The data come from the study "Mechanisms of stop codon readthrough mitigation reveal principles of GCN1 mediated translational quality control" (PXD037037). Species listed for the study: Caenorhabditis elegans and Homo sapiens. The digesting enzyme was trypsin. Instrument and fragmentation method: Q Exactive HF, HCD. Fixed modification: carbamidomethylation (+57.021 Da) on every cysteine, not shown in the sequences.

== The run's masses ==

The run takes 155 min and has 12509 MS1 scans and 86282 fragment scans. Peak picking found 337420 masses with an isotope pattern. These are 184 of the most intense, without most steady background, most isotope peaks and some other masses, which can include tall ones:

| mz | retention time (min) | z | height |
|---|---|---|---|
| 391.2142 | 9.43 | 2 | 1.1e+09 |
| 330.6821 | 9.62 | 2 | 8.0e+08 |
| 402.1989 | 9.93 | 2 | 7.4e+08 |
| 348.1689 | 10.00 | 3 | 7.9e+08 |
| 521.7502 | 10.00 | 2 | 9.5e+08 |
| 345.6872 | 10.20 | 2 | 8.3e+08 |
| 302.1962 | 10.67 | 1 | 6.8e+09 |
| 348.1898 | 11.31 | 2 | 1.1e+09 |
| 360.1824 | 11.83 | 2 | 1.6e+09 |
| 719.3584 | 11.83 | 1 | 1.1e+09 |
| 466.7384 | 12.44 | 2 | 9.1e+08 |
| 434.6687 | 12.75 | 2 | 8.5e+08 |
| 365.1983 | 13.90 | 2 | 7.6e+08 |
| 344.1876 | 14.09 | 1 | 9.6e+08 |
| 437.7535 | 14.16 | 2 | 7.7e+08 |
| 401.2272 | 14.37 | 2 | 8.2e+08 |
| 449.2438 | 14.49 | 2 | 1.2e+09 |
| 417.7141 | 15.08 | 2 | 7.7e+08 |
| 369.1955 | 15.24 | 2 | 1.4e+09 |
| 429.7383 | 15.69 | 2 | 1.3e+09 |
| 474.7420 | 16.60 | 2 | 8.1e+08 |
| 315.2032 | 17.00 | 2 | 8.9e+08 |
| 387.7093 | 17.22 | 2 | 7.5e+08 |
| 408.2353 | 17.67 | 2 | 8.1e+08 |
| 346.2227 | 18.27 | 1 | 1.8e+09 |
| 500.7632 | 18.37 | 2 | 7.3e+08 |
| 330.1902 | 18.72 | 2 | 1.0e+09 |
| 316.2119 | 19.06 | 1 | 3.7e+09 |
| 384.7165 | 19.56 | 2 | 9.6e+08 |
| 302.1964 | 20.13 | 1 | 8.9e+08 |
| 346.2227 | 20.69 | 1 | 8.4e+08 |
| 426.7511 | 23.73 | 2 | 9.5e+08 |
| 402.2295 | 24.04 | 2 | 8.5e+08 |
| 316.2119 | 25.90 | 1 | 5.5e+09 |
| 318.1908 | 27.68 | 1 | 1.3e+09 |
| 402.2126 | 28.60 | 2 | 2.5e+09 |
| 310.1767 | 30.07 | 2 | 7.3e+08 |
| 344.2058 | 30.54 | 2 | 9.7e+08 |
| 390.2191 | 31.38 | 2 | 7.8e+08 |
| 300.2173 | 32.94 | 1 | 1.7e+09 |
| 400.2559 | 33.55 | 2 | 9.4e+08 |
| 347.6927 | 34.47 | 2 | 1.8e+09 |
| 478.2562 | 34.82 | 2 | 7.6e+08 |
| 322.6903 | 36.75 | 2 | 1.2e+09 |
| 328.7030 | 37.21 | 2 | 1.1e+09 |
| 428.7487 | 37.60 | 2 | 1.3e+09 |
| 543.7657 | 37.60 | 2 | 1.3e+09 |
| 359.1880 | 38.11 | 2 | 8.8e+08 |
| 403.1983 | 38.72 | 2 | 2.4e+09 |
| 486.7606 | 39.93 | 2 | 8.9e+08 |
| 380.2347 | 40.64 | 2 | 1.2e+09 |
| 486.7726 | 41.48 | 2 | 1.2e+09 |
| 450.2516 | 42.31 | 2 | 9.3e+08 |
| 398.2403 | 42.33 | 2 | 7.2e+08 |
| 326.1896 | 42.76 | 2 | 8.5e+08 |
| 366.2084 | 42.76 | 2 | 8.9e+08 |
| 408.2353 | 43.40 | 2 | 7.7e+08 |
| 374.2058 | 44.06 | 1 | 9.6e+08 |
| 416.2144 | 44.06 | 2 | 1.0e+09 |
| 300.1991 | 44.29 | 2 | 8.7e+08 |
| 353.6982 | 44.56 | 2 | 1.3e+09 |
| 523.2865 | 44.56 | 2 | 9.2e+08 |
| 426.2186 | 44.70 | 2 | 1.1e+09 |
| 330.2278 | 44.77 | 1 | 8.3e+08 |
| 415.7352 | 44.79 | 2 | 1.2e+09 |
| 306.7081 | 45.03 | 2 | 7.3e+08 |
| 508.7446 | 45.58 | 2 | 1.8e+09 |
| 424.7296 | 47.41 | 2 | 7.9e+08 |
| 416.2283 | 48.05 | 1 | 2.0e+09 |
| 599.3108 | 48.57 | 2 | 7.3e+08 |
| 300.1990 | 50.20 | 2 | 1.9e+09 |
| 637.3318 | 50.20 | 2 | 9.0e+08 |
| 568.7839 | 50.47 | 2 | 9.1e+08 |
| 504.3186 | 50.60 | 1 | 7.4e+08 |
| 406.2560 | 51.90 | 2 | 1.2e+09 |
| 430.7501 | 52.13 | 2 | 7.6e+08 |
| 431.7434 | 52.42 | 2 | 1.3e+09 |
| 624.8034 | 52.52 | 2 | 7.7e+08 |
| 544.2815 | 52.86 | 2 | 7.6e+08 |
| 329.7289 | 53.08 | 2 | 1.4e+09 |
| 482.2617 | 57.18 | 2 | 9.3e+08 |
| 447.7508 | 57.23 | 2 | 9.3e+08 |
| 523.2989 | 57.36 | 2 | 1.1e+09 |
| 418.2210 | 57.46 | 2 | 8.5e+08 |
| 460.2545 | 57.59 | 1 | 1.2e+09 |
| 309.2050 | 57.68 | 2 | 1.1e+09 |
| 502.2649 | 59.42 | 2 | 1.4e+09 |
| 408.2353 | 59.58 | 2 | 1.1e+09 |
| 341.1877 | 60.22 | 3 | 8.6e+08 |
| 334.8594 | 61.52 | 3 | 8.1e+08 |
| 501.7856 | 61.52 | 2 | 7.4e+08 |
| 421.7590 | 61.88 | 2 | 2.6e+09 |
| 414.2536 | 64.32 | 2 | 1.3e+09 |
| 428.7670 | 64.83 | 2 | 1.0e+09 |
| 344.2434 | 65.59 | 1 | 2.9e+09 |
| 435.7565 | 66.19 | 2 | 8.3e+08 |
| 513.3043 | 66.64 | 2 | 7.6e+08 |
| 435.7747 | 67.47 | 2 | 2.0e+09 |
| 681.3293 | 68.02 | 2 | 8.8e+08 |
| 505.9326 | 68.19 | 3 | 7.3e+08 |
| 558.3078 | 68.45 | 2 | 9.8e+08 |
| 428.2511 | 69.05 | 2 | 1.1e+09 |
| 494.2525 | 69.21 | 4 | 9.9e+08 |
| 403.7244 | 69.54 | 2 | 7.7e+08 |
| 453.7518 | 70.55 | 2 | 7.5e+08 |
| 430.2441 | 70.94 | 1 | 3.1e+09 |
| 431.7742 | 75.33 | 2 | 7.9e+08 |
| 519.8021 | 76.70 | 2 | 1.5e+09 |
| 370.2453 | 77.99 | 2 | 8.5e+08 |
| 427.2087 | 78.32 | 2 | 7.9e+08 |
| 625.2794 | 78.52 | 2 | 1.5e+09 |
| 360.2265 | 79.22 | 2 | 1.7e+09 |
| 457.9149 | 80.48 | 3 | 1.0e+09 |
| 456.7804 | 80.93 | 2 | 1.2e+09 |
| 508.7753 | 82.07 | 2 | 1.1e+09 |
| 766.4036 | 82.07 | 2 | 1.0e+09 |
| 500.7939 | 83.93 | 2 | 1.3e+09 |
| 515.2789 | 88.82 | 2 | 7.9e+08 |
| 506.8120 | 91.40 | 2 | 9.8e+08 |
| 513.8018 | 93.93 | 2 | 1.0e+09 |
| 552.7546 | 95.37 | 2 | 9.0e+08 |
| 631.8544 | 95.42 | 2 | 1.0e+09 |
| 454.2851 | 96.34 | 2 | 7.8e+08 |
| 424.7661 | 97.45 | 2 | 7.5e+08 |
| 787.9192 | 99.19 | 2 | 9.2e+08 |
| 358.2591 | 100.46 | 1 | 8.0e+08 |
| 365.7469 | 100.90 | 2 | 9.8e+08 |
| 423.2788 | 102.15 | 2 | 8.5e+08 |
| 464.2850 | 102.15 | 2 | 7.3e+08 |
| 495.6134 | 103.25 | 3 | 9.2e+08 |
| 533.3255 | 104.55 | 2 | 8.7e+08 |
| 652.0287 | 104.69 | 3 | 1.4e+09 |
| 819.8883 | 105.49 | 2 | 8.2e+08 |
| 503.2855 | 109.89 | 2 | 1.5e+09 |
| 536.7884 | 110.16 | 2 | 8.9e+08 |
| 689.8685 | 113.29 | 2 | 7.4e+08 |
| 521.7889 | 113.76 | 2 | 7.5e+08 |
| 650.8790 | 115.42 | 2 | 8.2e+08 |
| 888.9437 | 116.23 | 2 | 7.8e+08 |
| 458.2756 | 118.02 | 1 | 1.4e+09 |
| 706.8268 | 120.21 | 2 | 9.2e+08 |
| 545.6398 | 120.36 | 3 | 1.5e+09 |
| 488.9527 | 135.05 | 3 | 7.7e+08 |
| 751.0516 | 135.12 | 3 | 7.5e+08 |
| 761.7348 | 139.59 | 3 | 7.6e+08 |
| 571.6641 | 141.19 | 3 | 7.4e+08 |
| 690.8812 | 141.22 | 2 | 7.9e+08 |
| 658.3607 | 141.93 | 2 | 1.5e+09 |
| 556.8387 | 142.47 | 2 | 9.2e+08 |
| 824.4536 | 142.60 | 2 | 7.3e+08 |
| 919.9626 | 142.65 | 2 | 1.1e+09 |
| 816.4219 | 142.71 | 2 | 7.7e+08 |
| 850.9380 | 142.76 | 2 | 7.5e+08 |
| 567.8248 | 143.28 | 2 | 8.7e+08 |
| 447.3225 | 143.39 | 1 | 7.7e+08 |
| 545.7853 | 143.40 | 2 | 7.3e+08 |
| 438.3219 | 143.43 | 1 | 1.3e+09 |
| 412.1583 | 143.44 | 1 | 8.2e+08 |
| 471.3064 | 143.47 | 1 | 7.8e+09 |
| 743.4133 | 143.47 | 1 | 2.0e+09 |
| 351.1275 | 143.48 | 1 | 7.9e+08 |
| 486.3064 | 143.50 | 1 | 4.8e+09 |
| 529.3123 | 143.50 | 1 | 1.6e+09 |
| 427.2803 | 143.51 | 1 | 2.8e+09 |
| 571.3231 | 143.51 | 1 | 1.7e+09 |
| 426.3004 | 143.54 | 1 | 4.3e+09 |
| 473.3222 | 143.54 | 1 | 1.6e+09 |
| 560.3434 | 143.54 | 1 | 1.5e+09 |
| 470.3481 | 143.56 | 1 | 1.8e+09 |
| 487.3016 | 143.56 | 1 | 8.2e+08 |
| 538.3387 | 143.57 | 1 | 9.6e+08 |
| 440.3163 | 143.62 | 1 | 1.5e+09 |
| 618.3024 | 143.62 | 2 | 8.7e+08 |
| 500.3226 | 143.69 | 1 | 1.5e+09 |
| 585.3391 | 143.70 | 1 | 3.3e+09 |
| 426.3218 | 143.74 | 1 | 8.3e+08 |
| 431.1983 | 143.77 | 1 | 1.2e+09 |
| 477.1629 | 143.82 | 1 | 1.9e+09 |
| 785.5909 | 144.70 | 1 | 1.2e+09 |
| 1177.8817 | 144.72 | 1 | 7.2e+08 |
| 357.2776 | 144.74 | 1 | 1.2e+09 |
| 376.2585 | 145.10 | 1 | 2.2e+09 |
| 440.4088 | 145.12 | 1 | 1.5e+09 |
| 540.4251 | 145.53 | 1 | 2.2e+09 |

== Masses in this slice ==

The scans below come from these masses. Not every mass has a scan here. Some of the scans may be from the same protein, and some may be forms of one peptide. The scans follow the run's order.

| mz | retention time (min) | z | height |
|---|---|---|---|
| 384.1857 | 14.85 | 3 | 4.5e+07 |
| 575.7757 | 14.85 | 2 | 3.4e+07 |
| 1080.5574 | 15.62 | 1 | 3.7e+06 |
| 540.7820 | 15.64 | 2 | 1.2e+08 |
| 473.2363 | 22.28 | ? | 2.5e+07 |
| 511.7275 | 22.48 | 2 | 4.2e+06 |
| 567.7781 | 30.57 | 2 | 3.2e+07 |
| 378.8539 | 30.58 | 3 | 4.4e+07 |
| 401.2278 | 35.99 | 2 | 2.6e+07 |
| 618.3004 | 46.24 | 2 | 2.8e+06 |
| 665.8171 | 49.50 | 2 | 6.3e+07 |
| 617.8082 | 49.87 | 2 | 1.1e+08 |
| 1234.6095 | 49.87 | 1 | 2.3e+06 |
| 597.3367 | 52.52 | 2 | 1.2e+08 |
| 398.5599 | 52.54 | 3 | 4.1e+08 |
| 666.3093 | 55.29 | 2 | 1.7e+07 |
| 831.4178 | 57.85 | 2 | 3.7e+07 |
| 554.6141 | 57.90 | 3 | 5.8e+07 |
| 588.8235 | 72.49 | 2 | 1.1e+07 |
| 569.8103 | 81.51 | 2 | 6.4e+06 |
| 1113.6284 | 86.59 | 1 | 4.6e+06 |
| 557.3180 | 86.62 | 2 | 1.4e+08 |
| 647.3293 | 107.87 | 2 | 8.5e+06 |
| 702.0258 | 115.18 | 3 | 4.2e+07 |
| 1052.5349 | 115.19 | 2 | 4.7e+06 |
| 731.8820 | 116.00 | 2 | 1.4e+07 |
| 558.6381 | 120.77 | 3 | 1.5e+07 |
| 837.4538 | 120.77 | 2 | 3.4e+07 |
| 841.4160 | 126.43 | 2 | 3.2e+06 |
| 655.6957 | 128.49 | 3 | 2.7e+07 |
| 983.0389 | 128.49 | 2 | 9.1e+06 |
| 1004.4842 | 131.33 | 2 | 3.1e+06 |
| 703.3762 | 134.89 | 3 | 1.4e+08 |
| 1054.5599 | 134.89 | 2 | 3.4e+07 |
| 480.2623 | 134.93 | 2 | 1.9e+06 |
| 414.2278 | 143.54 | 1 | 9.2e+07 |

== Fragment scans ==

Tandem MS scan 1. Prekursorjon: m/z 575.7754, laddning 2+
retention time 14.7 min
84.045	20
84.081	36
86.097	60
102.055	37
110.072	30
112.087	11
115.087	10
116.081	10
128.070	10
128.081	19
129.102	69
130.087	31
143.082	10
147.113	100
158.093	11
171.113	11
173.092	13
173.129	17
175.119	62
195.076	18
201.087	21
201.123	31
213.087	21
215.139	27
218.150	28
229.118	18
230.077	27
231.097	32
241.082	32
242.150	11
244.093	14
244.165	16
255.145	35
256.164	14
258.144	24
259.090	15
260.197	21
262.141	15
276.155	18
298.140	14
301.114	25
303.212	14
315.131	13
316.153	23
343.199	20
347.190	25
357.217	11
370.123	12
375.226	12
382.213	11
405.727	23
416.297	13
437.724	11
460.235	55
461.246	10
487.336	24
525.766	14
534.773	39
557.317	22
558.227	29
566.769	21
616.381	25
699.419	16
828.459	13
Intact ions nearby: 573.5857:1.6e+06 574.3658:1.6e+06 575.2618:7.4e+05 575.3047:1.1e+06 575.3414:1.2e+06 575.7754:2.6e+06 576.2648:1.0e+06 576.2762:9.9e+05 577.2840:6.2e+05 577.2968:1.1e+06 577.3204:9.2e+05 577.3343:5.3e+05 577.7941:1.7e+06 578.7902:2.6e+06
Match: EEEM(+15.99)EALRK
Certainty: near certain, 99%
Runners-up: -
Protein: Paramyosin (unc-15, P10567)
Peak labels: 84.045: immonium E-H2O, 84.081: immonium K-NH3, 86.097: immonium L/I, 102.055: a1, 112.087: immonium R-NH3, 129.102: y1-H2O, 130.087: y1-NH3, 147.113: y1, 231.097: a2, 241.082: b2-H2O, 259.090: b2, 303.212: y2, 370.123: b3-H2O, 382.213: y6²⁺, 416.297: y3, 437.724: y7-H2O²⁺, 487.336: y4, 566.769: parent-H2O²⁺, 616.381: y5, 699.419: y6-CH4SO, 828.459: y7-CH4SO

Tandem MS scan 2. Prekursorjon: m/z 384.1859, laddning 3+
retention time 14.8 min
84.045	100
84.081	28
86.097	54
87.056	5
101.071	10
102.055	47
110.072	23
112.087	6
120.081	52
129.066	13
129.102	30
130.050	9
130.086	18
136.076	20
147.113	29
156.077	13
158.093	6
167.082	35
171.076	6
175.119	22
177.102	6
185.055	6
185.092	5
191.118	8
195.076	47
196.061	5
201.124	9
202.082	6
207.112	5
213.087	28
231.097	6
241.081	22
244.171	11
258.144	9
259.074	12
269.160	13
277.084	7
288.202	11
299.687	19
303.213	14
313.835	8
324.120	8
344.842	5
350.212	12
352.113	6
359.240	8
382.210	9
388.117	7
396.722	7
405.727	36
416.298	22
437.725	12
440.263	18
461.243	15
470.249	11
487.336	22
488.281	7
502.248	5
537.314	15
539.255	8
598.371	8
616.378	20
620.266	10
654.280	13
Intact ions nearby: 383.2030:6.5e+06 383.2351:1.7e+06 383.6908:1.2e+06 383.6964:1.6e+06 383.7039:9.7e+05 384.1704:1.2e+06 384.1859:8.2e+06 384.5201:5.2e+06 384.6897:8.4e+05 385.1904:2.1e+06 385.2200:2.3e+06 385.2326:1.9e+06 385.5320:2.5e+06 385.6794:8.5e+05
The same neutral mass as scan 1, at another charge and at about the same time. Recurring here: that scan's y1, y2, y3, y4, y5 and y6²⁺.
Match: EEEM(+15.99)EALRK
Certainty: near certain, 99%
Runners-up: -
Protein: Paramyosin (unc-15, P10567)
Peak labels: 84.045: immonium E-H2O, 84.081: immonium K-NH3, 86.097: immonium L/I, 102.055: a1, 112.087: immonium R-NH3, 129.102: y1-H2O, 130.086: y1-NH3, 147.113: y1, 231.097: a2, 241.081: b2-H2O, 244.171: y4²⁺, 299.687: y5-H2O²⁺, 303.213: y2, 350.212: y6-CH4SO²⁺, 382.210: y6²⁺, 416.298: y3, 437.725: y7-H2O²⁺, 487.336: y4, 502.248: y8-H2O²⁺, 598.371: y5-H2O, 616.378: y5

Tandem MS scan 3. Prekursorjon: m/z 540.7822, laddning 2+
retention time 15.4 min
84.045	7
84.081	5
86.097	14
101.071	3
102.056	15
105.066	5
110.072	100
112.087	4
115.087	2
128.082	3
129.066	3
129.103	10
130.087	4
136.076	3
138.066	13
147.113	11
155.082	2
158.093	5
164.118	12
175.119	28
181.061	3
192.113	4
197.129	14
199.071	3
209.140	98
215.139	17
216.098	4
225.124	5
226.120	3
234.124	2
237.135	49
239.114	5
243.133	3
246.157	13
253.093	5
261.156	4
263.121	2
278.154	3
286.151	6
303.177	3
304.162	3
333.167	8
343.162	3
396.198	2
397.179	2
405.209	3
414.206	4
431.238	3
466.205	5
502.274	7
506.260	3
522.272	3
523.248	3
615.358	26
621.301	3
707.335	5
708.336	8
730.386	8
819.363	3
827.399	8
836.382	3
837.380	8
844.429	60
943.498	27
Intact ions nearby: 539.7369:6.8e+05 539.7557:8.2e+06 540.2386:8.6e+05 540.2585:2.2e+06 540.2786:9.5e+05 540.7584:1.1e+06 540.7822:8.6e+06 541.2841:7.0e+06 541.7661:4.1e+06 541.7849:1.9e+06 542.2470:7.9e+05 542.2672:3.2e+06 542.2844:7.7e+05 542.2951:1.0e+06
Match: HVNDLAQQR
Certainty: near certain, 99%
Runners-up: -
Protein: Paramyosin (unc-15, P10567)
Peak labels: 84.045: immonium Q-NH3, 86.097: immonium L/I, 101.071: immonium Q, 110.072: immonium H, 112.087: immonium R-NH3, 158.093: y1-NH3, 175.119: y1, 209.140: a2, 237.135: b2, 286.151: y2-NH3, 303.177: y2, 333.167: b3-H2O, 343.162: NDL internal, 414.206: y3-NH3, 431.238: y3, 466.205: b4, 502.274: y4, 615.358: y5, 730.386: y6, 827.399: y7-NH3, 844.429: y7, 943.498: y8

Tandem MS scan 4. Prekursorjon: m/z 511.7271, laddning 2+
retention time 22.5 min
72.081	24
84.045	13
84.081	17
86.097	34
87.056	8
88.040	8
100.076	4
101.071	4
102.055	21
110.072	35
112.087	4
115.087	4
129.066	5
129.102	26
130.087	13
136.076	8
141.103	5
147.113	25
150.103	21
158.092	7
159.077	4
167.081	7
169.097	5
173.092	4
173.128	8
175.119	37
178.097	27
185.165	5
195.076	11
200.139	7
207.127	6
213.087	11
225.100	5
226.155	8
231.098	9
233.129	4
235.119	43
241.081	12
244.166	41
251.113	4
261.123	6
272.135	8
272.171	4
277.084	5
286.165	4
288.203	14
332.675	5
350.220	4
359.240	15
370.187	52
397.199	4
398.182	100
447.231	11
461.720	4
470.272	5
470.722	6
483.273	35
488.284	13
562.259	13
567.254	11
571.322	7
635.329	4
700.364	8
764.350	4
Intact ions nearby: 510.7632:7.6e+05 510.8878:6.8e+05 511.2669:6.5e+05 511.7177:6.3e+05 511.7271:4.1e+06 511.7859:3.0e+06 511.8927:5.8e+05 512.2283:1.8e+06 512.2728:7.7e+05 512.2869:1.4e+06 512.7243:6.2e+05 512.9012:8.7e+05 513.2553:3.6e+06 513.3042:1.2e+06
Against scan 2, the neutral mass is about 128.10 Da lighter. Shifted by that mass: that scan's y2 to 175.119 (y1 here), y3 to 288.203 (y2 here), y4 to 359.240 (y3 here), y5 to 488.284 (y4 here).
Match: EEEM(+15.99)EALR
Certainty: near certain, 99%
Runners-up: -
Protein: Paramyosin (unc-15, P10567)
Peak labels: 84.045: immonium E-H2O, 86.097: immonium L/I, 102.055: a1, 112.087: immonium R-NH3, 158.092: y1-NH3, 175.119: y1, 231.098: a2, 241.081: b2-H2O, 288.203: y2, 359.240: y3, 470.272: y4-H2O, 488.284: y4, 571.322: y5-CH4SO, 700.364: y6-CH4SO

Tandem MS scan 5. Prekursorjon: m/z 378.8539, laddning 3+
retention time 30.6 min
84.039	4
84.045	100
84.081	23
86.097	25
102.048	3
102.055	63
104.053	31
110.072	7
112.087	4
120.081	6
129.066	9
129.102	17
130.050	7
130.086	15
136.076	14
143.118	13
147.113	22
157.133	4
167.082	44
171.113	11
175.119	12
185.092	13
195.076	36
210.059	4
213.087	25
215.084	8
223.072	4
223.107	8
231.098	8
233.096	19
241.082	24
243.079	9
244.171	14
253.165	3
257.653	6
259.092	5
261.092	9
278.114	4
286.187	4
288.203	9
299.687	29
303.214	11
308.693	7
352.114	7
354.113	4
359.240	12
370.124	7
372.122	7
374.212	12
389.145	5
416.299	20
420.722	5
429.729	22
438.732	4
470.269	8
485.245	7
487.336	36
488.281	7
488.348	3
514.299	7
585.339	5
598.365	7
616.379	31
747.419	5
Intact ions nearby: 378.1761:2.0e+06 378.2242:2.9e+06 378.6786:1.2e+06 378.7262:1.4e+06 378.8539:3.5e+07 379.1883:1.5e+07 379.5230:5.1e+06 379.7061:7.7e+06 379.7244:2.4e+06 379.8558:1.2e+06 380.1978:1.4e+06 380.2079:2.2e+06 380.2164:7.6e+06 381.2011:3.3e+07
Relative to scan 2, this peptide measures about 16.00 Da lighter. Shared peaks include scan 2's y1, y2, y3, y4, y4²⁺ and y5. Shifted by that mass, divided by the ion's charge: that scan's y6²⁺ to 374.212.
Match: EEEMEALRK
Certainty: near certain, 99%
Runners-up: -
Protein: Paramyosin (unc-15, P10567)
Peak labels: 84.045: immonium E-H2O, 84.081: immonium K-NH3, 86.097: immonium L/I, 102.055: a1, 104.053: immonium M, 112.087: immonium R-NH3, 129.102: y1-H2O, 130.086: y1-NH3, 147.113: y1, 231.098: a2, 233.096: EM-CO internal, 241.082: b2-H2O, 243.079: EM-H2O internal, 244.171: y4²⁺, 259.092: b2, 261.092: EM internal, 286.187: y2-NH3, 299.687: y5-H2O²⁺, 303.214: y2, 308.693: y5²⁺, 370.124: b3-H2O, 374.212: y6²⁺, 416.299: y3, 429.729: y7-H2O²⁺, 438.732: y7²⁺, 487.336: y4, 598.365: y5-H2O, 616.379: y5, 747.419: y6

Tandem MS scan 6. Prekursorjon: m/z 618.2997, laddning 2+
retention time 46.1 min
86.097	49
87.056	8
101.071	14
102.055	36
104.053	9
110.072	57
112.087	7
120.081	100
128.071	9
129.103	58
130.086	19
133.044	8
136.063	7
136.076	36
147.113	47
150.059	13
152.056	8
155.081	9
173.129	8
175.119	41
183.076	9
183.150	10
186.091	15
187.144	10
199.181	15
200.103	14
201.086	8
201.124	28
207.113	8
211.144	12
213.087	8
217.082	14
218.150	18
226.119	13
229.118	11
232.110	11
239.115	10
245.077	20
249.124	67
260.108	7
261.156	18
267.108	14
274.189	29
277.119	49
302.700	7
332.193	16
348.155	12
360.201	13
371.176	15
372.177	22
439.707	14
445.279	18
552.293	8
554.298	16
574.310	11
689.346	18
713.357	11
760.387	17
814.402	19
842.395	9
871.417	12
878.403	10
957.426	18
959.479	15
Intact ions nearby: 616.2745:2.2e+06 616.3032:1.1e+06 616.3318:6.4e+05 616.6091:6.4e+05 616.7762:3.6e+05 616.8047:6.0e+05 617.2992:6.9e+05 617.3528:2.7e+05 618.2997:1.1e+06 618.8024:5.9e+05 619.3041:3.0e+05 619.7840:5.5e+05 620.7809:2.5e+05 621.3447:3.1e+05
Match: FEAQAN(+0.98)ELANK
Certainty: near certain, 98%
Runners-up: -
Protein: Paramyosin (unc-15, P10567)
Peak labels: 86.097: immonium L/I, 87.056: immonium N, 101.071: immonium Q, 102.055: immonium E, 120.081: immonium F, 129.103: y1-H2O, 130.086: y1-NH3, 147.113: y1, 183.076: EA-H2O internal, 200.103: AQ internal, 201.086: EA internal, 217.082: N(+0.98)E-CO internal, 245.077: N(+0.98)E internal, 249.124: a2, 261.156: y2, 277.119: b2, 332.193: y3, 348.155: b3, 445.279: y4, 689.346: y6, 760.387: y7, 871.417: y8-NH3, 957.426: b9-H2O, 959.479: y9

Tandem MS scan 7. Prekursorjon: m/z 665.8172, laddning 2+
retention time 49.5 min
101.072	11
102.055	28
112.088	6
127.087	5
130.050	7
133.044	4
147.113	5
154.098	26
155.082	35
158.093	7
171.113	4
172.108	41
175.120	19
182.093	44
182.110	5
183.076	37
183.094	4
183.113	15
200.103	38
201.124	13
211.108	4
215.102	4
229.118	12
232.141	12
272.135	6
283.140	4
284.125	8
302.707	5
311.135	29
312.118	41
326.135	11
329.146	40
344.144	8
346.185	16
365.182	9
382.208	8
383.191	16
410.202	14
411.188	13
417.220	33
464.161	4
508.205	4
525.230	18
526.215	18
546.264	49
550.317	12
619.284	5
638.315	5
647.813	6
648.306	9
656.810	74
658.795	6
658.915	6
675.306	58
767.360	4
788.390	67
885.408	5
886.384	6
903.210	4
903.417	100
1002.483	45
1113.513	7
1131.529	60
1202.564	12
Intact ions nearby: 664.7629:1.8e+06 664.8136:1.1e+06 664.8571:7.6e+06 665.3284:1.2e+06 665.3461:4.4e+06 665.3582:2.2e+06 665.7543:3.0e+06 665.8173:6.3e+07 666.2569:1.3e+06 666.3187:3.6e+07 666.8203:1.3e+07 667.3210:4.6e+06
Match: QAEVDLEEANGR
Certainty: near certain, 99%
Runners-up: -
Protein: Paramyosin (unc-15, P10567)
Peak labels: 101.072: a1, 102.055: immonium E, 112.088: immonium R-NH3, 158.093: y1-NH3, 172.108: a2, 175.120: y1, 182.093: b2-H2O, 183.076: b2-NH3, 183.094: b2-H2O M+1, 200.103: b2, 201.124: EV-CO internal, 211.108: EV-H2O internal, 215.102: VD internal, 229.118: EV internal, 232.141: y2, 311.135: b3-H2O, 312.118: b3-NH3, 326.135: EVD-H2O internal, 329.146: b3, 344.144: EVD internal, 346.185: y3, 410.202: b4-H2O, 411.188: b4-NH3, 417.220: y4, 525.230: b5-H2O, 526.215: b5-NH3, 546.264: y5, 638.315: b6-H2O, 656.810: parent-H2O²⁺, 675.306: y6, 767.360: b7-H2O, 788.390: y7, 885.408: y8-H2O, 886.384: y8-NH3, 903.417: y8, 1002.483: y9, 1113.513: y10-H2O, 1131.529: y10, 1202.564: y11

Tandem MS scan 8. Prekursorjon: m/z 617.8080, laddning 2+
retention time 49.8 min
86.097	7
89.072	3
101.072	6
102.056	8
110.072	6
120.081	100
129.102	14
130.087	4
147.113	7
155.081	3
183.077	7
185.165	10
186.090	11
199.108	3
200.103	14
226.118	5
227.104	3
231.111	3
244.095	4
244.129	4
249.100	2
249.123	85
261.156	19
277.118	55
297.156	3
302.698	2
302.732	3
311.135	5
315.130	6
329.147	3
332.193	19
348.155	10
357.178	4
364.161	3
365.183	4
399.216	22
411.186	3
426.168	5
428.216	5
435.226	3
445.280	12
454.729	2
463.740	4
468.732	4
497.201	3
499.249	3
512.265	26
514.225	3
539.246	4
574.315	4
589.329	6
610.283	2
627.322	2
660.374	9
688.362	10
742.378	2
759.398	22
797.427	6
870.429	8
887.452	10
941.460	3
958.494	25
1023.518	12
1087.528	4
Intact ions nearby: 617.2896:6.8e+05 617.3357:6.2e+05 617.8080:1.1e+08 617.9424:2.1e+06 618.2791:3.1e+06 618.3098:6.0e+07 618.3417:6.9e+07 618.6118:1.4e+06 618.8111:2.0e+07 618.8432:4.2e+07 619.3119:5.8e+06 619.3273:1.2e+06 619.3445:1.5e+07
Against scan 6, this peptide measures about 0.98 Da lighter. The peaks in common include scan 6's b2, b3, y1, y2, y3 and y4. Shifted by that mass: that scan's y6 to 688.362, y7 to 759.398, y9 to 958.494.
Match: FEAQANELANK
Certainty: near certain, 99%
Runners-up: -
Protein: Paramyosin (unc-15, P10567)
Peak labels: 86.097: immonium L/I, 101.072: immonium Q, 102.056: immonium E, 120.081: immonium F, 129.102: y1-H2O, 130.087: y1-NH3, 147.113: y1, 200.103: AQ internal, 244.095: NE internal, 244.129: y2-NH3, 249.123: a2, 261.156: y2, 277.118: b2, 311.135: EAQ-H2O internal, 315.130: ANE internal, 329.147: EAQ internal, 332.193: y3, 348.155: b3, 357.178: NEL internal, 428.216: ANEL internal, 435.226: y8-H2O²⁺, 445.280: y4, 574.315: y5, 688.362: y6, 742.378: y7-NH3, 759.398: y7, 870.429: y8-NH3, 887.452: y8, 941.460: y9-NH3, 958.494: y9, 1087.528: y10

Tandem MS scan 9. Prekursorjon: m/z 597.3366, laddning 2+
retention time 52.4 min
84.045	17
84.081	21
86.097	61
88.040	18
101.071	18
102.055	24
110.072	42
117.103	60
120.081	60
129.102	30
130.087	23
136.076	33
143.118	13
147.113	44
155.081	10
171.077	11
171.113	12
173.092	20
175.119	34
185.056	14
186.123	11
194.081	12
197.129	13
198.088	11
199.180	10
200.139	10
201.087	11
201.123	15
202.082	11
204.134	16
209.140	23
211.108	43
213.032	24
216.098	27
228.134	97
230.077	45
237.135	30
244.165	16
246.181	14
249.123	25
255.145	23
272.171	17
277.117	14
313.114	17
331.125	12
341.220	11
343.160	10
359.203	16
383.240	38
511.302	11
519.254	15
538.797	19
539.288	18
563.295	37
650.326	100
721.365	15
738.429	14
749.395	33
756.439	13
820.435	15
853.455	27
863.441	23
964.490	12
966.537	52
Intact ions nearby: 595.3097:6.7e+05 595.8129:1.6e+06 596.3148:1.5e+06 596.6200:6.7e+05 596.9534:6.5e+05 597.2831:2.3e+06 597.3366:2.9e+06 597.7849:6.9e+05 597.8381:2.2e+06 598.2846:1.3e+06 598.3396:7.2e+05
Match: VQLDNLQHVK
Certainty: near certain, 99%
Runners-up: -
Protein: Paramyosin (unc-15, P10567)
Peak labels: 84.045: immonium Q-NH3, 84.081: immonium K-NH3, 86.097: immonium L/I, 88.040: immonium D, 101.071: immonium Q, 110.072: immonium H, 129.102: y1-H2O, 130.087: y1-NH3, 147.113: y1, 200.139: a2, 211.108: b2-NH3, 228.134: b2, 246.181: y2, 341.220: b3, 343.160: LDN internal, 383.240: y3, 511.302: y4, 538.797: y9-H2O²⁺, 539.288: y9-NH3²⁺, 738.429: y6, 853.455: y7, 966.537: y8

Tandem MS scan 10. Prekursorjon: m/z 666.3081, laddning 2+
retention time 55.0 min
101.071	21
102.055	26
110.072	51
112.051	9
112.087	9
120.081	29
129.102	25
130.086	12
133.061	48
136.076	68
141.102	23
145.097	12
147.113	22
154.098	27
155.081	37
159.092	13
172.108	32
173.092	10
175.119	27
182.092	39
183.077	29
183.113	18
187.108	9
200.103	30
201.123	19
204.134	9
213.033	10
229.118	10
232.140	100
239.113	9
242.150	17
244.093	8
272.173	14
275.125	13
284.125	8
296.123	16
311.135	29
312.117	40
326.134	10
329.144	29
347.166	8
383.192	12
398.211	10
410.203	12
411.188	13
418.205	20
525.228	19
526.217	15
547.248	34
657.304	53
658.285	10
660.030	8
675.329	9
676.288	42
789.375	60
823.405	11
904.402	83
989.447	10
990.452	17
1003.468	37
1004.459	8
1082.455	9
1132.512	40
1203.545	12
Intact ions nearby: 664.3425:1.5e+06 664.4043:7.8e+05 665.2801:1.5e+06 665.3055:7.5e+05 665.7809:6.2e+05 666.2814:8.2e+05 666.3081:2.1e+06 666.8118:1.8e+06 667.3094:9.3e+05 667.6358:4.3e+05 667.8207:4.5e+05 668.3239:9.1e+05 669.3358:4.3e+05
Against scan 7, this peptide measures about 0.98 Da heavier. Shared peaks include that scan's b2, b3, y1 and y2. Shifted by that mass: scan 7's y3 to 347.166, y4 to 418.205, y5 to 547.248, y6 to 676.288, y7 to 789.375.
Match: QAEVDLEEAN(+0.98)GR
Certainty: near certain, 99%
Runners-up: -
Protein: Paramyosin (unc-15, P10567)
Peak labels: 101.071: a1, 102.055: immonium E, 112.087: immonium R-NH3, 172.108: a2, 175.119: y1, 182.092: b2-H2O, 183.077: b2-NH3, 200.103: b2, 201.123: EV-CO internal, 229.118: EV internal, 232.140: y2, 244.093: AN(+0.98)G internal, 311.135: b3-H2O, 312.117: b3-NH3, 329.144: b3, 347.166: y3, 410.203: b4-H2O, 411.188: b4-NH3, 418.205: y4, 525.228: b5-H2O, 526.217: b5-NH3, 547.248: y5, 657.304: parent-H2O²⁺, 658.285: y6-H2O, 676.288: y6, 789.375: y7, 904.402: y8, 1003.468: y9, 1082.455: b10-H2O, 1132.512: y10, 1203.545: y11

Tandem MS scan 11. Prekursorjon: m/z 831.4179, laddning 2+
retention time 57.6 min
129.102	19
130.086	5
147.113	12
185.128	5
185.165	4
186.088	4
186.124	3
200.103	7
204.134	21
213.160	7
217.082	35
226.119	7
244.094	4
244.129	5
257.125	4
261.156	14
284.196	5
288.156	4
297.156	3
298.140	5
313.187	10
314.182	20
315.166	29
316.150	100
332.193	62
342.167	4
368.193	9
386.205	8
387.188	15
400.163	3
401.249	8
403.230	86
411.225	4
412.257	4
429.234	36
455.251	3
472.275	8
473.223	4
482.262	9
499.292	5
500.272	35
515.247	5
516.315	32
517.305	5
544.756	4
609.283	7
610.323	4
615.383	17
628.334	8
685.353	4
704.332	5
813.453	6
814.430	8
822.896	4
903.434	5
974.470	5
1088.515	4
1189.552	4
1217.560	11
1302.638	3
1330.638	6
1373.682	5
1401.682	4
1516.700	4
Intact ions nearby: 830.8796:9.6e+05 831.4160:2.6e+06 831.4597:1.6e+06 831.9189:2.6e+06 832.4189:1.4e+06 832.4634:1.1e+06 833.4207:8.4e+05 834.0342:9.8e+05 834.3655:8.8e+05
Against scan 8, the neutral mass is about 427.22 Da heavier. Shared peaks include scan 8's y1, y2 and y3. Shifted by that mass: scan 8's b2 to 704.332 (b6 here).
Match: AAERFEAQANELANK
Certainty: near certain, 99%
Runners-up: -
Protein: Paramyosin (unc-15, P10567)
Peak labels: 129.102: y1-H2O, 130.086: y1-NH3, 147.113: y1, 244.129: a3, 261.156: y2, 314.182: y3-H2O, 315.166: y3-NH3, 332.193: y3, 544.756: b10²⁺, 609.283: b11²⁺, 704.332: b6, 822.896: parent-NH3²⁺, 903.434: b8, 974.470: b9, 1088.515: b10, 1217.560: b11, 1302.638: a12, 1330.638: b12, 1373.682: y12-NH3, 1401.682: b13

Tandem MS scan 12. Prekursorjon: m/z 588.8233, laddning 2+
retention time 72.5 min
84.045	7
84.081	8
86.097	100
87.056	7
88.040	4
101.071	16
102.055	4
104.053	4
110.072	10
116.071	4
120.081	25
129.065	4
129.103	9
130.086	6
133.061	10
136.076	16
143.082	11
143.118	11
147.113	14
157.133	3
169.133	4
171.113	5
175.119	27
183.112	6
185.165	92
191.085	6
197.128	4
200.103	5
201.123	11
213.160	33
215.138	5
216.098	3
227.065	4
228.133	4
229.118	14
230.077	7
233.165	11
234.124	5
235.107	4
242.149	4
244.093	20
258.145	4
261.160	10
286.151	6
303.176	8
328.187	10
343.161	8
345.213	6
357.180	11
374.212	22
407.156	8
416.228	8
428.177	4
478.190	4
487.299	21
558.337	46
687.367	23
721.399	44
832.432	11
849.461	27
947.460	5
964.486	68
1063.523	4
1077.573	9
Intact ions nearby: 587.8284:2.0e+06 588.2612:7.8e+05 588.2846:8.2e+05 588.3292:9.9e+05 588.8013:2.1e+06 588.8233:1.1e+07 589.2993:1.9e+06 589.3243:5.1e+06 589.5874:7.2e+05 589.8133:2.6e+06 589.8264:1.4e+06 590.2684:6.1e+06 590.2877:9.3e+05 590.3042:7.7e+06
Match: VLDQYALAQR
Certainty: near certain, 99%
Runners-up: -
Protein: Paramyosin (unc-15, P10567)
Peak labels: 84.045: immonium Q-NH3, 86.097: immonium L/I, 88.040: immonium D, 101.071: immonium Q, 136.076: immonium Y, 175.119: y1, 185.165: a2, 200.103: AQ internal, 201.123: LD-CO internal, 213.160: b2, 216.098: DQ-CO internal, 229.118: LD internal, 235.107: YA internal, 244.093: DQ internal, 286.151: y2-NH3, 303.176: y2, 328.187: b3, 357.180: LDQ internal, 374.212: y3, 407.156: DQY internal, 487.299: y4, 558.337: y5, 721.399: y6, 832.432: y7-NH3, 849.461: y7, 947.460: y8-NH3, 964.486: y8, 1077.573: y9

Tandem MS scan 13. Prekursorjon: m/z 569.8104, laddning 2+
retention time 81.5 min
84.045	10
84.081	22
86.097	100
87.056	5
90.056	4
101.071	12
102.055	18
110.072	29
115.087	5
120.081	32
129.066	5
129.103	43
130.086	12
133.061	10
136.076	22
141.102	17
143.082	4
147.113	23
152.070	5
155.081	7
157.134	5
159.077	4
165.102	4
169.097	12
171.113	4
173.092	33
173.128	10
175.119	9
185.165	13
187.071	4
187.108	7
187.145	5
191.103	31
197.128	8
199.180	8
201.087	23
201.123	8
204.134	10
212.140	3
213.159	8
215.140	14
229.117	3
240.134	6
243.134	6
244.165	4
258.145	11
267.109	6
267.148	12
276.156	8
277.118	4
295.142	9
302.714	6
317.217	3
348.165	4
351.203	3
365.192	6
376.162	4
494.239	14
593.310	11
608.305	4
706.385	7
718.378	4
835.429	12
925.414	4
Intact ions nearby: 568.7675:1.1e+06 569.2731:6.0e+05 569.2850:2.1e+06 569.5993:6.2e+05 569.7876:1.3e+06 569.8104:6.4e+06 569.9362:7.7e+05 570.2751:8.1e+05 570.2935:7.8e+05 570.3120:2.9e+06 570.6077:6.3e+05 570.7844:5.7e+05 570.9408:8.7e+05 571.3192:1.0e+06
Match: VQHEVIELTA
Certainty: near certain, 99%
Runners-up: -
Protein: Paramyosin (unc-15, P10567)
Peak labels: 84.045: immonium E-H2O, 86.097: immonium L/I, 90.056: y1, 101.071: immonium Q, 102.055: immonium E, 110.072: immonium H, 173.092: y2-H2O, 191.103: y2, 348.165: b3-NH3, 365.192: b3, 494.239: b4, 593.310: b5, 706.385: b6, 835.429: b7

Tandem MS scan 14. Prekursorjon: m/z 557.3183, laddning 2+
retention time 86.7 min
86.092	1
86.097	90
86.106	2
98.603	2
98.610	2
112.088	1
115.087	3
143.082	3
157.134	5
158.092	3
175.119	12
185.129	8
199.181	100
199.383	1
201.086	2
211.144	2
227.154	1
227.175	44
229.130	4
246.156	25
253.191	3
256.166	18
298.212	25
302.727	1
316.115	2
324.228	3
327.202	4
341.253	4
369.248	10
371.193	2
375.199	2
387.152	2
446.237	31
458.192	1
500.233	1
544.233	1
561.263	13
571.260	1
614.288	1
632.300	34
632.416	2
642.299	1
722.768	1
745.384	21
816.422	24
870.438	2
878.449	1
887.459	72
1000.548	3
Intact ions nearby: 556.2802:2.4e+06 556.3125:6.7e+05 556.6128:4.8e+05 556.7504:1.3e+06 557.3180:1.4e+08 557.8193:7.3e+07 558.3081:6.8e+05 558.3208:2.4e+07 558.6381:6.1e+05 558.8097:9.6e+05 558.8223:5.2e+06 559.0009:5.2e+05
Match: LIAALADAEAR
Certainty: near certain, 99%
Runners-up: -
Protein: Paramyosin (unc-15, P10567)
Peak labels: 86.097: immonium L/I, 112.088: immonium R-NH3, 115.087: AA-CO internal, 143.082: AA internal, 157.134: IA-CO internal, 158.092: y1-NH3, 175.119: y1, 185.129: IA internal, 199.181: a2, 201.086: AE internal, 227.175: b2, 229.130: y2-NH3, 246.156: y2, 256.166: IAA internal, 298.212: b3, 316.115: DAE internal, 327.202: AALA internal, 341.253: a4, 369.248: b4, 371.193: ALAD internal, 375.199: y3, 387.152: ADAE internal, 446.237: y4, 544.233: y5-NH3, 561.263: y5, 614.288: y6-H2O, 632.300: y6, 745.384: y7, 816.422: y8, 870.438: y9-NH3, 887.459: y9, 1000.548: y10

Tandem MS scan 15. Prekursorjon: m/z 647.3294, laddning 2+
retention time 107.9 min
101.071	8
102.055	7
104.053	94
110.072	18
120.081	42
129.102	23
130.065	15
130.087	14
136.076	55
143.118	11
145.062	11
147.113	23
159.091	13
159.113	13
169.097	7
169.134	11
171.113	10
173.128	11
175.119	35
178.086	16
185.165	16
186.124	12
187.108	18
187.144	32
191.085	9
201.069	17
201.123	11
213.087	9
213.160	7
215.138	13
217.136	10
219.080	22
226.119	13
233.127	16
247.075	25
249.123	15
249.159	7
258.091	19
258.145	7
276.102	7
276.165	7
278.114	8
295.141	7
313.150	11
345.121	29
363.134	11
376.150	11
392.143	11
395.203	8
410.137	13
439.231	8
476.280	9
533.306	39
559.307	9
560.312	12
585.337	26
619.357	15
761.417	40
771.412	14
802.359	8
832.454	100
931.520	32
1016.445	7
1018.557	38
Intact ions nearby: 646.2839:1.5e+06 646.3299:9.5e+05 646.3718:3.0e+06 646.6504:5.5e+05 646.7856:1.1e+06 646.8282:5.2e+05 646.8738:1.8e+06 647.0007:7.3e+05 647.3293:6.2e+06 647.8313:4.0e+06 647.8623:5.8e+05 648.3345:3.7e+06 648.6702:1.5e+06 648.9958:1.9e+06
Match: GSMSVADLGSLTR
Certainty: near certain, 99%
Runners-up: -
Protein: Paramyosin (unc-15, P10567)
Peak labels: 104.053: immonium M, 145.062: b2, 175.119: y1, 258.091: b3-H2O, 258.145: SVA internal, 276.102: b3, 276.165: y2, 345.121: b4-H2O, 363.134: b4, 476.280: y4, 533.306: y5, 761.417: y7, 832.454: y8, 931.520: y9, 1018.557: y10

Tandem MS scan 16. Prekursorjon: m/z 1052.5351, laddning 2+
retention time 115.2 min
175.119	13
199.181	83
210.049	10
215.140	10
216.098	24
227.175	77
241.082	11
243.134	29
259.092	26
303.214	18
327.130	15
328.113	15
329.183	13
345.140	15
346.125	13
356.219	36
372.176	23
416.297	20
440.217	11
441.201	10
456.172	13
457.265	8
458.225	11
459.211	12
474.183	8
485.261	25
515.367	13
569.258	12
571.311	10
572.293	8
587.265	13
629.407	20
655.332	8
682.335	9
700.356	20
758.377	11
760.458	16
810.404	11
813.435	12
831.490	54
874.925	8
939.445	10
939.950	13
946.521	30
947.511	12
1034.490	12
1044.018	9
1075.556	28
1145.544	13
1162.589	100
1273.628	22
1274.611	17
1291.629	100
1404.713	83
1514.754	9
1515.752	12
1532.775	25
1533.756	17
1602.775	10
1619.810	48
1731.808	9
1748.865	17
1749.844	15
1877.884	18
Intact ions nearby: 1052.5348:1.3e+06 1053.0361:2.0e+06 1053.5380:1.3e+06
Match: LLEESQLESEDAMNVLRK
Certainty: near certain, 99%
Runners-up: -
Protein: Paramyosin (unc-15, P10567)
Peak labels: 199.181: a2, 215.140: LE-CO internal, 216.098: SQ internal, 227.175: b2, 241.082: EE-H2O internal, 243.134: LE internal, 259.092: EE internal, 303.214: y2, 327.130: ESQ-H2O internal, 328.113: EES-H2O internal, 329.183: SQL internal, 345.140: ESQ internal, 346.125: EES internal, 356.219: b3, 372.176: LEE internal, 416.297: y3, 457.265: a4, 458.225: ESQL internal, 459.211: LEES internal, 474.183: EESQ internal, 485.261: b4, 515.367: y4, 572.293: b5, 629.407: y5, 682.335: b6-H2O, 700.356: b6, 758.377: y13-NH3²⁺, 760.458: y6, 810.404: y14²⁺, 813.435: b7, 831.490: y7, 874.925: y15²⁺, 939.445: y16²⁺, 939.950: y16²⁺ M+1, 946.521: y8, 1044.018: parent-NH3²⁺, 1075.556: y9, 1162.589: y10, 1273.628: y11-H2O, 1274.611: y11-NH3, 1291.629: y11, 1404.713: y12, 1514.754: y13-H2O, 1515.752: y13-NH3, 1532.775: y13, 1602.775: y14-NH3, 1619.810: y14, 1731.808: y15-NH3, 1748.865: y15, 1877.884: y16

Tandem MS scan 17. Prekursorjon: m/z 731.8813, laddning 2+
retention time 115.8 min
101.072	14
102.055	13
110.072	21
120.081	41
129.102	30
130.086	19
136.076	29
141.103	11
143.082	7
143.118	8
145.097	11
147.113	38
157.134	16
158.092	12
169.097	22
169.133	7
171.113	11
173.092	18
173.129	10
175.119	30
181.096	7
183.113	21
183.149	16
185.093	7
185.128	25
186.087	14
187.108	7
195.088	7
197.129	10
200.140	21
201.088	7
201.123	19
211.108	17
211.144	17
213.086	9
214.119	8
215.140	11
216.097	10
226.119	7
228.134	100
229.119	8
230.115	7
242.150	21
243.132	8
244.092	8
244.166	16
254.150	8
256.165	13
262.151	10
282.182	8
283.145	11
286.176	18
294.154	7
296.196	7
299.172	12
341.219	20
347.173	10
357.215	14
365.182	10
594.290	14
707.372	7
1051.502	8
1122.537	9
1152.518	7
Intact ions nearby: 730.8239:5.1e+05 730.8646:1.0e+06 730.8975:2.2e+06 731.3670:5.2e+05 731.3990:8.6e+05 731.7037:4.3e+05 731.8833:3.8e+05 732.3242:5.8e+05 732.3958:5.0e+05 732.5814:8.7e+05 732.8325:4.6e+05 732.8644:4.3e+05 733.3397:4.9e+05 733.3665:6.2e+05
Match: LNLANTEITQW(+31.99)K
Certainty: very likely, 90%
Runners-up: -
Protein: Paramyosin (unc-15, P10567)
Peak labels: 101.072: immonium Q, 102.055: immonium E, 129.102: y1-H2O, 130.086: y1-NH3, 147.113: y1, 200.140: a2, 211.108: b2-NH3, 228.134: b2, 299.172: NLA internal, 341.219: b3, 347.173: y2-H2O, 365.182: y2, 594.290: y4, 707.372: y5, 1051.502: y8, 1122.537: y9

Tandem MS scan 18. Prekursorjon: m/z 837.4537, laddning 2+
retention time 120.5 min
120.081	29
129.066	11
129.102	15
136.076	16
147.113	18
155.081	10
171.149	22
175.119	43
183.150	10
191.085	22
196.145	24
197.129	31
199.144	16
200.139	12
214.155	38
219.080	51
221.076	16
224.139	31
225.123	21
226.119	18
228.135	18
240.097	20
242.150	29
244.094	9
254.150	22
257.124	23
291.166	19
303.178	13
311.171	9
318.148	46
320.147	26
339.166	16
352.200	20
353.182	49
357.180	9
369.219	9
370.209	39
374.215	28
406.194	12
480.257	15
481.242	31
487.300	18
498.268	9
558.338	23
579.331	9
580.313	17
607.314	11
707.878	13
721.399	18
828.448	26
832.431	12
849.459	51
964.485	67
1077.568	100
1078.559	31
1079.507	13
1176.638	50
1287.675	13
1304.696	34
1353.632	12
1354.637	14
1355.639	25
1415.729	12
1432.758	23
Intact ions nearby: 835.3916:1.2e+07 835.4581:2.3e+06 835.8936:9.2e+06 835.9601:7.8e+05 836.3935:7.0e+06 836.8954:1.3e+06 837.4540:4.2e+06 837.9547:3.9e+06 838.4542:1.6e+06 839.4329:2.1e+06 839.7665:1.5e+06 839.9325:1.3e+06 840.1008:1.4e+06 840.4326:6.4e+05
Relative to scan 12, the neutral mass is about 497.26 Da heavier. Shared peaks include that scan's y2, y3, y4, y5, y6, y7, y8 and y9.
Match: QLQQVLDQYALAQR
Certainty: near certain, 99%
Runners-up: -
Protein: Paramyosin (unc-15, P10567)
Peak labels: 136.076: immonium Y, 175.119: y1, 200.139: QV-CO internal, 214.155: a2, 224.139: b2-H2O, 225.123: b2-NH3, 228.135: QV internal, 242.150: b2, 244.094: DQ internal, 257.124: QQ internal, 303.178: y2, 352.200: b3-H2O, 353.182: b3-NH3, 357.180: LDQ internal, 370.209: b3, 374.215: y3, 480.257: b4-H2O, 481.242: b4-NH3, 487.300: y4, 498.268: b4, 558.338: y5, 579.331: b5-H2O, 580.313: b5-NH3, 707.878: y12-H2O²⁺, 721.399: y6, 828.448: parent-H2O²⁺, 832.431: y7-NH3, 849.459: y7, 964.485: y8, 1077.568: y9, 1176.638: y10, 1287.675: y11-NH3, 1304.696: y11, 1415.729: y12-NH3, 1432.758: y12

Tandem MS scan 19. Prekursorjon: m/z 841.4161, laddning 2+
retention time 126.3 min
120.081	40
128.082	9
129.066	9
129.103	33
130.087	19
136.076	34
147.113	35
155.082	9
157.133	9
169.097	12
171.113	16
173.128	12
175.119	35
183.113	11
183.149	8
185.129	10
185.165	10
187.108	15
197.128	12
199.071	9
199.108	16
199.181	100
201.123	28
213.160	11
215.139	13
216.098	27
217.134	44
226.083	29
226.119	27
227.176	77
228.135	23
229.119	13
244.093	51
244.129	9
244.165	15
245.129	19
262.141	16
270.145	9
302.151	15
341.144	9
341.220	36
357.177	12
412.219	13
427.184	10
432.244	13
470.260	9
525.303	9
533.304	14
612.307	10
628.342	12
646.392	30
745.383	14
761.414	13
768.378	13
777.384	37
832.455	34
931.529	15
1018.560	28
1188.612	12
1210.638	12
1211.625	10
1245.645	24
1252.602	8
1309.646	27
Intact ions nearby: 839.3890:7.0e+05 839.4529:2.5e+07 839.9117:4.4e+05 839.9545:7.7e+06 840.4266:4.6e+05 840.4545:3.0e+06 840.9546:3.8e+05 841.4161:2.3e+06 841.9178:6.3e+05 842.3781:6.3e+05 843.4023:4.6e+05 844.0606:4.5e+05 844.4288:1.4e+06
Against scan 15, the neutral mass is about 388.17 Da heavier. Shared peaks include that scan's y1, y5, y7, y8, y9 and y10.
Match: GAPFGSM(+15.99)SVADLGSLTR
Certainty: near certain, 99%
Runners-up: -
Protein: Paramyosin (unc-15, P10567)
Peak labels: 120.081: immonium F, 129.066: b2, 175.119: y1, 226.119: b3, 302.151: PFG internal, 357.177: ADLG internal, 533.304: y5, 646.392: y6, 745.383: y15-CH4SO²⁺, 761.414: y7, 768.378: y15-H2O²⁺, 777.384: y15²⁺, 832.455: y8, 931.529: y9, 1018.560: y10, 1245.645: y13-CH4SO, 1252.602: y12, 1309.646: y13

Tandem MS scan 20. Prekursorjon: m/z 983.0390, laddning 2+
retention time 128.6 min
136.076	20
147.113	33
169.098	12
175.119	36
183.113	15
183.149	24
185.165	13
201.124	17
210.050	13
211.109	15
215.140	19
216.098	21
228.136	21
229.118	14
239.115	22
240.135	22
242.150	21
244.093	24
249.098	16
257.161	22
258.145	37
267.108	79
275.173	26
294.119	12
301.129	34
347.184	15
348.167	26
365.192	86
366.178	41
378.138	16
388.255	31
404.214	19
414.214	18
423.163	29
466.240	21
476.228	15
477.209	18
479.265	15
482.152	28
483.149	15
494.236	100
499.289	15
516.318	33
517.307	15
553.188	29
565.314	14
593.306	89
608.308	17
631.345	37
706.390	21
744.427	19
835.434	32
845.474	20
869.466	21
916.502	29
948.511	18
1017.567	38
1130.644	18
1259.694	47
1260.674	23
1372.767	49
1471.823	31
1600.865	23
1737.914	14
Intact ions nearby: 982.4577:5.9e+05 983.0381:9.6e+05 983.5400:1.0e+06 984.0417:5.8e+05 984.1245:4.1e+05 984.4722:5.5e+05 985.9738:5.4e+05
Compared with scan 13, the neutral mass is about 826.46 Da heavier. Shared peaks include scan 13's b3, b4, b5, b6 and b7. Moved by the same mass: that scan's y1 to 916.502 (y8 here), y2 to 1017.567 (y9 here).
Match: VQHEVIELTATIDQLQK
Certainty: near certain, 99%
Runners-up: -
Protein: Paramyosin (unc-15, P10567)
Peak labels: 147.113: y1, 201.124: EV-CO internal, 211.109: b2-NH3, 215.140: LT internal, 216.098: DQ-CO internal, 228.136: b2, 229.118: EV internal, 239.115: HE-CO internal, 242.150: QL internal, 244.093: DQ internal, 249.098: HE-H2O internal, 257.161: y2-H2O, 258.145: y2-NH3, 267.108: HE internal, 275.173: y2, 347.184: b3-H2O, 348.167: b3-NH3, 365.192: b3, 366.178: HEV internal, 388.255: y3, 466.240: b8-NH3²⁺, 476.228: b4-H2O, 477.209: b4-NH3, 479.265: HEVI internal, 494.236: b4, 499.289: y4-NH3, 516.318: y4, 565.314: a5, 593.306: b5, 631.345: y5, 706.390: b6, 744.427: y6, 835.434: b7, 845.474: y7, 869.466: y15²⁺, 916.502: y8, 948.511: b8, 1017.567: y9, 1130.644: y10, 1259.694: y11, 1372.767: y12, 1471.823: y13, 1600.865: y14, 1737.914: y15

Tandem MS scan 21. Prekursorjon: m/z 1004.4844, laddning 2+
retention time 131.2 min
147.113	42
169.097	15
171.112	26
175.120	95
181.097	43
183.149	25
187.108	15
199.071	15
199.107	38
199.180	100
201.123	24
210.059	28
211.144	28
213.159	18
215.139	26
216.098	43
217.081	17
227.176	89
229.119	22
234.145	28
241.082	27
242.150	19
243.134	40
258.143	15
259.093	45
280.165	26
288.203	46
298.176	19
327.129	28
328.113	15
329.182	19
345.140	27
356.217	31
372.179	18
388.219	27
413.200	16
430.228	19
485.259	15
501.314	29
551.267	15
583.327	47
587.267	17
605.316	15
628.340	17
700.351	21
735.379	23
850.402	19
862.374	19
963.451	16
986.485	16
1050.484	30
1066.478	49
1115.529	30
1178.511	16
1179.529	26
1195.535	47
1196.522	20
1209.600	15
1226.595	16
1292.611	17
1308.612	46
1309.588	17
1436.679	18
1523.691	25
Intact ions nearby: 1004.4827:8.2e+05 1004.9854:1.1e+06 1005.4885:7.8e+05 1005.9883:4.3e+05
Against scan 16, this peptide measures about 96.10 Da lighter. Recurring here: that scan's b2, b3, b4 and b6. Shifted by that mass: that scan's y7 to 735.379 (y6 here), y8 to 850.402 (y7 here), y10 to 1066.478 (y9 here), y11 to 1195.535 (y10 here), y12 to 1308.612 (y11 here).
Match: LLEESQLESEDAM(+31.99)NVLR
Certainty: very likely, 90%
Runners-up: -
Protein: Paramyosin (unc-15, P10567)
Peak labels: 175.120: y1, 199.180: a2, 227.176: b2, 288.203: y2, 327.129: ESQ-H2O internal, 329.182: SQL internal, 345.140: ESQ internal, 356.217: b3, 372.179: LEE internal, 485.259: b4, 501.314: y4, 700.351: b6, 735.379: y6, 850.402: y7, 1066.478: y9, 1178.511: y10-NH3, 1195.535: y10, 1308.612: y11, 1436.679: y12, 1523.691: y13

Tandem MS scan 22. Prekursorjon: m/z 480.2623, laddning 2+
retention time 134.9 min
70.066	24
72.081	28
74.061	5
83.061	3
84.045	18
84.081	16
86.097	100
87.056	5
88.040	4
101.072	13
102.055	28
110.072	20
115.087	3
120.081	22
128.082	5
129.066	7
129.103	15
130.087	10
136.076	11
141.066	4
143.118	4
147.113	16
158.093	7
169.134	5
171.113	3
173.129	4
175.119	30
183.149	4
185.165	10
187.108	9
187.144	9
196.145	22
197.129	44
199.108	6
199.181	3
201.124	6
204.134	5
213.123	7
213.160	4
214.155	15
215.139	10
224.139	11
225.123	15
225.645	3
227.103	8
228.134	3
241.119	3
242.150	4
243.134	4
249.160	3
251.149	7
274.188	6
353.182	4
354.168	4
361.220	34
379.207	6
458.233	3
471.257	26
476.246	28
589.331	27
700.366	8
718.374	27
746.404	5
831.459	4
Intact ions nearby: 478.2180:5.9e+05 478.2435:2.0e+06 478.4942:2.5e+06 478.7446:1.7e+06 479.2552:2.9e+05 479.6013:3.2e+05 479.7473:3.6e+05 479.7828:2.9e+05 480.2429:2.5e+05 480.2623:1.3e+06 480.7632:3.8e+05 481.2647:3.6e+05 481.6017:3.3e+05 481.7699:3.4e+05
Match: QLELDSVR
Certainty: near certain, 99%
Runners-up: -
Protein: Paramyosin (unc-15, P10567)
Peak labels: 72.081: immonium V, 84.045: immonium E-H2O, 86.097: immonium L/I, 88.040: immonium D, 101.072: a1, 102.055: immonium E, 158.093: y1-NH3, 175.119: y1, 187.108: SV internal, 214.155: a2, 215.139: LE-CO internal, 224.139: b2-H2O, 225.123: b2-NH3, 242.150: b2, 243.134: LE internal, 274.188: y2, 353.182: b3-H2O, 354.168: b3-NH3, 361.220: y3, 458.233: y4-H2O, 471.257: parent-H2O²⁺, 476.246: y4, 589.331: y5, 700.366: y6-H2O, 718.374: y6, 831.459: y7

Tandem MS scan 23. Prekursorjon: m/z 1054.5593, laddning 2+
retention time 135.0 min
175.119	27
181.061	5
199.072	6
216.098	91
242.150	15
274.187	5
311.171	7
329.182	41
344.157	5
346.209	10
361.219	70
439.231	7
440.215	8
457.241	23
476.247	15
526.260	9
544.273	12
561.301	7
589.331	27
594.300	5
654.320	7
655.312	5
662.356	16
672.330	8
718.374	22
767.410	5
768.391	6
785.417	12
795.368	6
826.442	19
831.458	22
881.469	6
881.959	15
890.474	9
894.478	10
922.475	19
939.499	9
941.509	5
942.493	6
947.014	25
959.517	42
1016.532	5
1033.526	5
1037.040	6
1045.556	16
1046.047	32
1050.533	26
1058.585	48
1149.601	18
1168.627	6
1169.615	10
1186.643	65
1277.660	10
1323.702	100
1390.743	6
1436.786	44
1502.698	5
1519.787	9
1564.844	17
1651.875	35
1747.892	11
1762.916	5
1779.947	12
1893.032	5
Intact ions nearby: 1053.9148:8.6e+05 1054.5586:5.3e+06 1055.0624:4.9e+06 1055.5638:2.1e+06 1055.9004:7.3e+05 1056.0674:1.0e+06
Compared with scan 22, this peptide measures about 1148.59 Da heavier. Recurring here: scan 22's y1, y2, y3, y4, y5, y6 and y7. Moved by the same mass: scan 22's b2 to 1390.743 (b12 here).
Match: SQLQSQLHQVQLELDSVR
Certainty: near certain, 99%
Runners-up: -
Protein: Paramyosin (unc-15, P10567)
Peak labels: 175.119: y1, 199.072: b2-NH3, 216.098: b2, 242.150: QL internal, 274.187: y2, 311.171: b3-H2O, 329.182: b3, 344.157: QSQ internal, 361.219: y3, 439.231: b4-H2O, 440.215: b4-NH3, 457.241: b4, 476.247: y4, 526.260: b5-H2O, 544.273: b5, 589.331: y5, 654.320: b6-H2O, 655.312: b6-NH3, 662.356: y11²⁺, 672.330: b6, 718.374: y6, 767.410: b7-H2O, 768.391: b7-NH3, 785.417: b7, 826.442: y14²⁺, 831.458: y7, 881.469: y15-H2O²⁺, 881.959: y15-NH3²⁺, 890.474: y15²⁺, 894.478: a8, 922.475: b8, 941.509: y8-H2O, 942.493: y8-NH3, 947.014: y16²⁺, 959.517: y8, 1045.556: parent-H2O²⁺, 1046.047: parent-NH3²⁺, 1050.533: b9, 1058.585: y9, 1149.601: b10, 1168.627: y10-H2O, 1169.615: y10-NH3, 1186.643: y10, 1277.660: b11, 1323.702: y11, 1390.743: b12, 1436.786: y12, 1519.787: b13, 1564.844: y13, 1651.875: y14, 1747.892: b15, 1762.916: y15-NH3, 1779.947: y15, 1893.032: y16

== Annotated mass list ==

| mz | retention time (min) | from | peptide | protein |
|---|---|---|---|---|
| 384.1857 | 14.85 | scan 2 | EEEM(+15.99)EALRK | unc-15 |
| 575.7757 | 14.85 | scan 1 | EEEM(+15.99)EALRK | unc-15 |
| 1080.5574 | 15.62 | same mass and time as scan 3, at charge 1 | HVNDLAQQR | unc-15 |
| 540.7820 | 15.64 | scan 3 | HVNDLAQQR | unc-15 |
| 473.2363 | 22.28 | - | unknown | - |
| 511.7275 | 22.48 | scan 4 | EEEM(+15.99)EALR | unc-15 |
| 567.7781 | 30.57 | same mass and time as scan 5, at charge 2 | EEEMEALRK | unc-15 |
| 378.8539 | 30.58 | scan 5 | EEEMEALRK | unc-15 |
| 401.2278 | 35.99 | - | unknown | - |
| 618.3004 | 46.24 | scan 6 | FEAQAN(+0.98)ELANK | unc-15 |
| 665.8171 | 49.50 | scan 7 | QAEVDLEEANGR | unc-15 |
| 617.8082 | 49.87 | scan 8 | FEAQANELANK | unc-15 |
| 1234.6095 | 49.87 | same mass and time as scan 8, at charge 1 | FEAQANELANK | unc-15 |
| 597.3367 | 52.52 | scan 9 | VQLDNLQHVK | unc-15 |
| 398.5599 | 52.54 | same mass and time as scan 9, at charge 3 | VQLDNLQHVK | unc-15 |
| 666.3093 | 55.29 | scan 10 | QAEVDLEEAN(+0.98)GR | unc-15 |
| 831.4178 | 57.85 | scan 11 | AAERFEAQANELANK | unc-15 |
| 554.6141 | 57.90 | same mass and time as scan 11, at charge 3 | AAERFEAQANELANK | unc-15 |
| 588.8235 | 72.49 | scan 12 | VLDQYALAQR | unc-15 |
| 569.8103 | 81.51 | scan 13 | VQHEVIELTA | unc-15 |
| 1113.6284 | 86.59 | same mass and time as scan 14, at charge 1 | LIAALADAEAR | unc-15 |
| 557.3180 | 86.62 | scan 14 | LIAALADAEAR | unc-15 |
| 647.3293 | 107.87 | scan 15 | GSMSVADLGSLTR | unc-15 |
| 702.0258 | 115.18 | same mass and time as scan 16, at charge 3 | LLEESQLESEDAMNVLRK | unc-15 |
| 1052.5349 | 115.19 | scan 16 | LLEESQLESEDAMNVLRK | unc-15 |
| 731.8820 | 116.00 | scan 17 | LNLANTEITQW(+31.99)K | unc-15 |
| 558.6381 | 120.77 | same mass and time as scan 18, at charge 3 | QLQQVLDQYALAQR | unc-15 |
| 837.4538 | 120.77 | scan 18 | QLQQVLDQYALAQR | unc-15 |
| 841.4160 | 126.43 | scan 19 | GAPFGSM(+15.99)SVADLGSLTR | unc-15 |
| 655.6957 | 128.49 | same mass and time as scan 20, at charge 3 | VQHEVIELTATIDQLQK | unc-15 |
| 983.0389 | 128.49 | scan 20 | VQHEVIELTATIDQLQK | unc-15 |
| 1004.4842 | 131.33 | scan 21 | LLEESQLESEDAM(+31.99)NVLR | unc-15 |
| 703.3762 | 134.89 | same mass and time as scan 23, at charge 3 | SQLQSQLHQVQLELDSVR | unc-15 |
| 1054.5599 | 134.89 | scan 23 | SQLQSQLHQVQLELDSVR | unc-15 |
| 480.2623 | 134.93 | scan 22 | QLELDSVR | unc-15 |
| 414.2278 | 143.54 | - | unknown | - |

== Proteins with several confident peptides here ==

- Scans 1, 2, 3, 4, 5, 6, 7, 8, 9, 10, 11, 12, 13, 14, 15, 16, 17, 18, 19, 20, 21, 22 and 23: 19 peptides of Paramyosin (unc-15, P10567). These scans cover residues 21-37, 104-121, 151-167, 175-189, 196-204, 223-232, 254-271, 288-299, 507-515, 524-534, 591-604 and 629-640 of its 872 residues.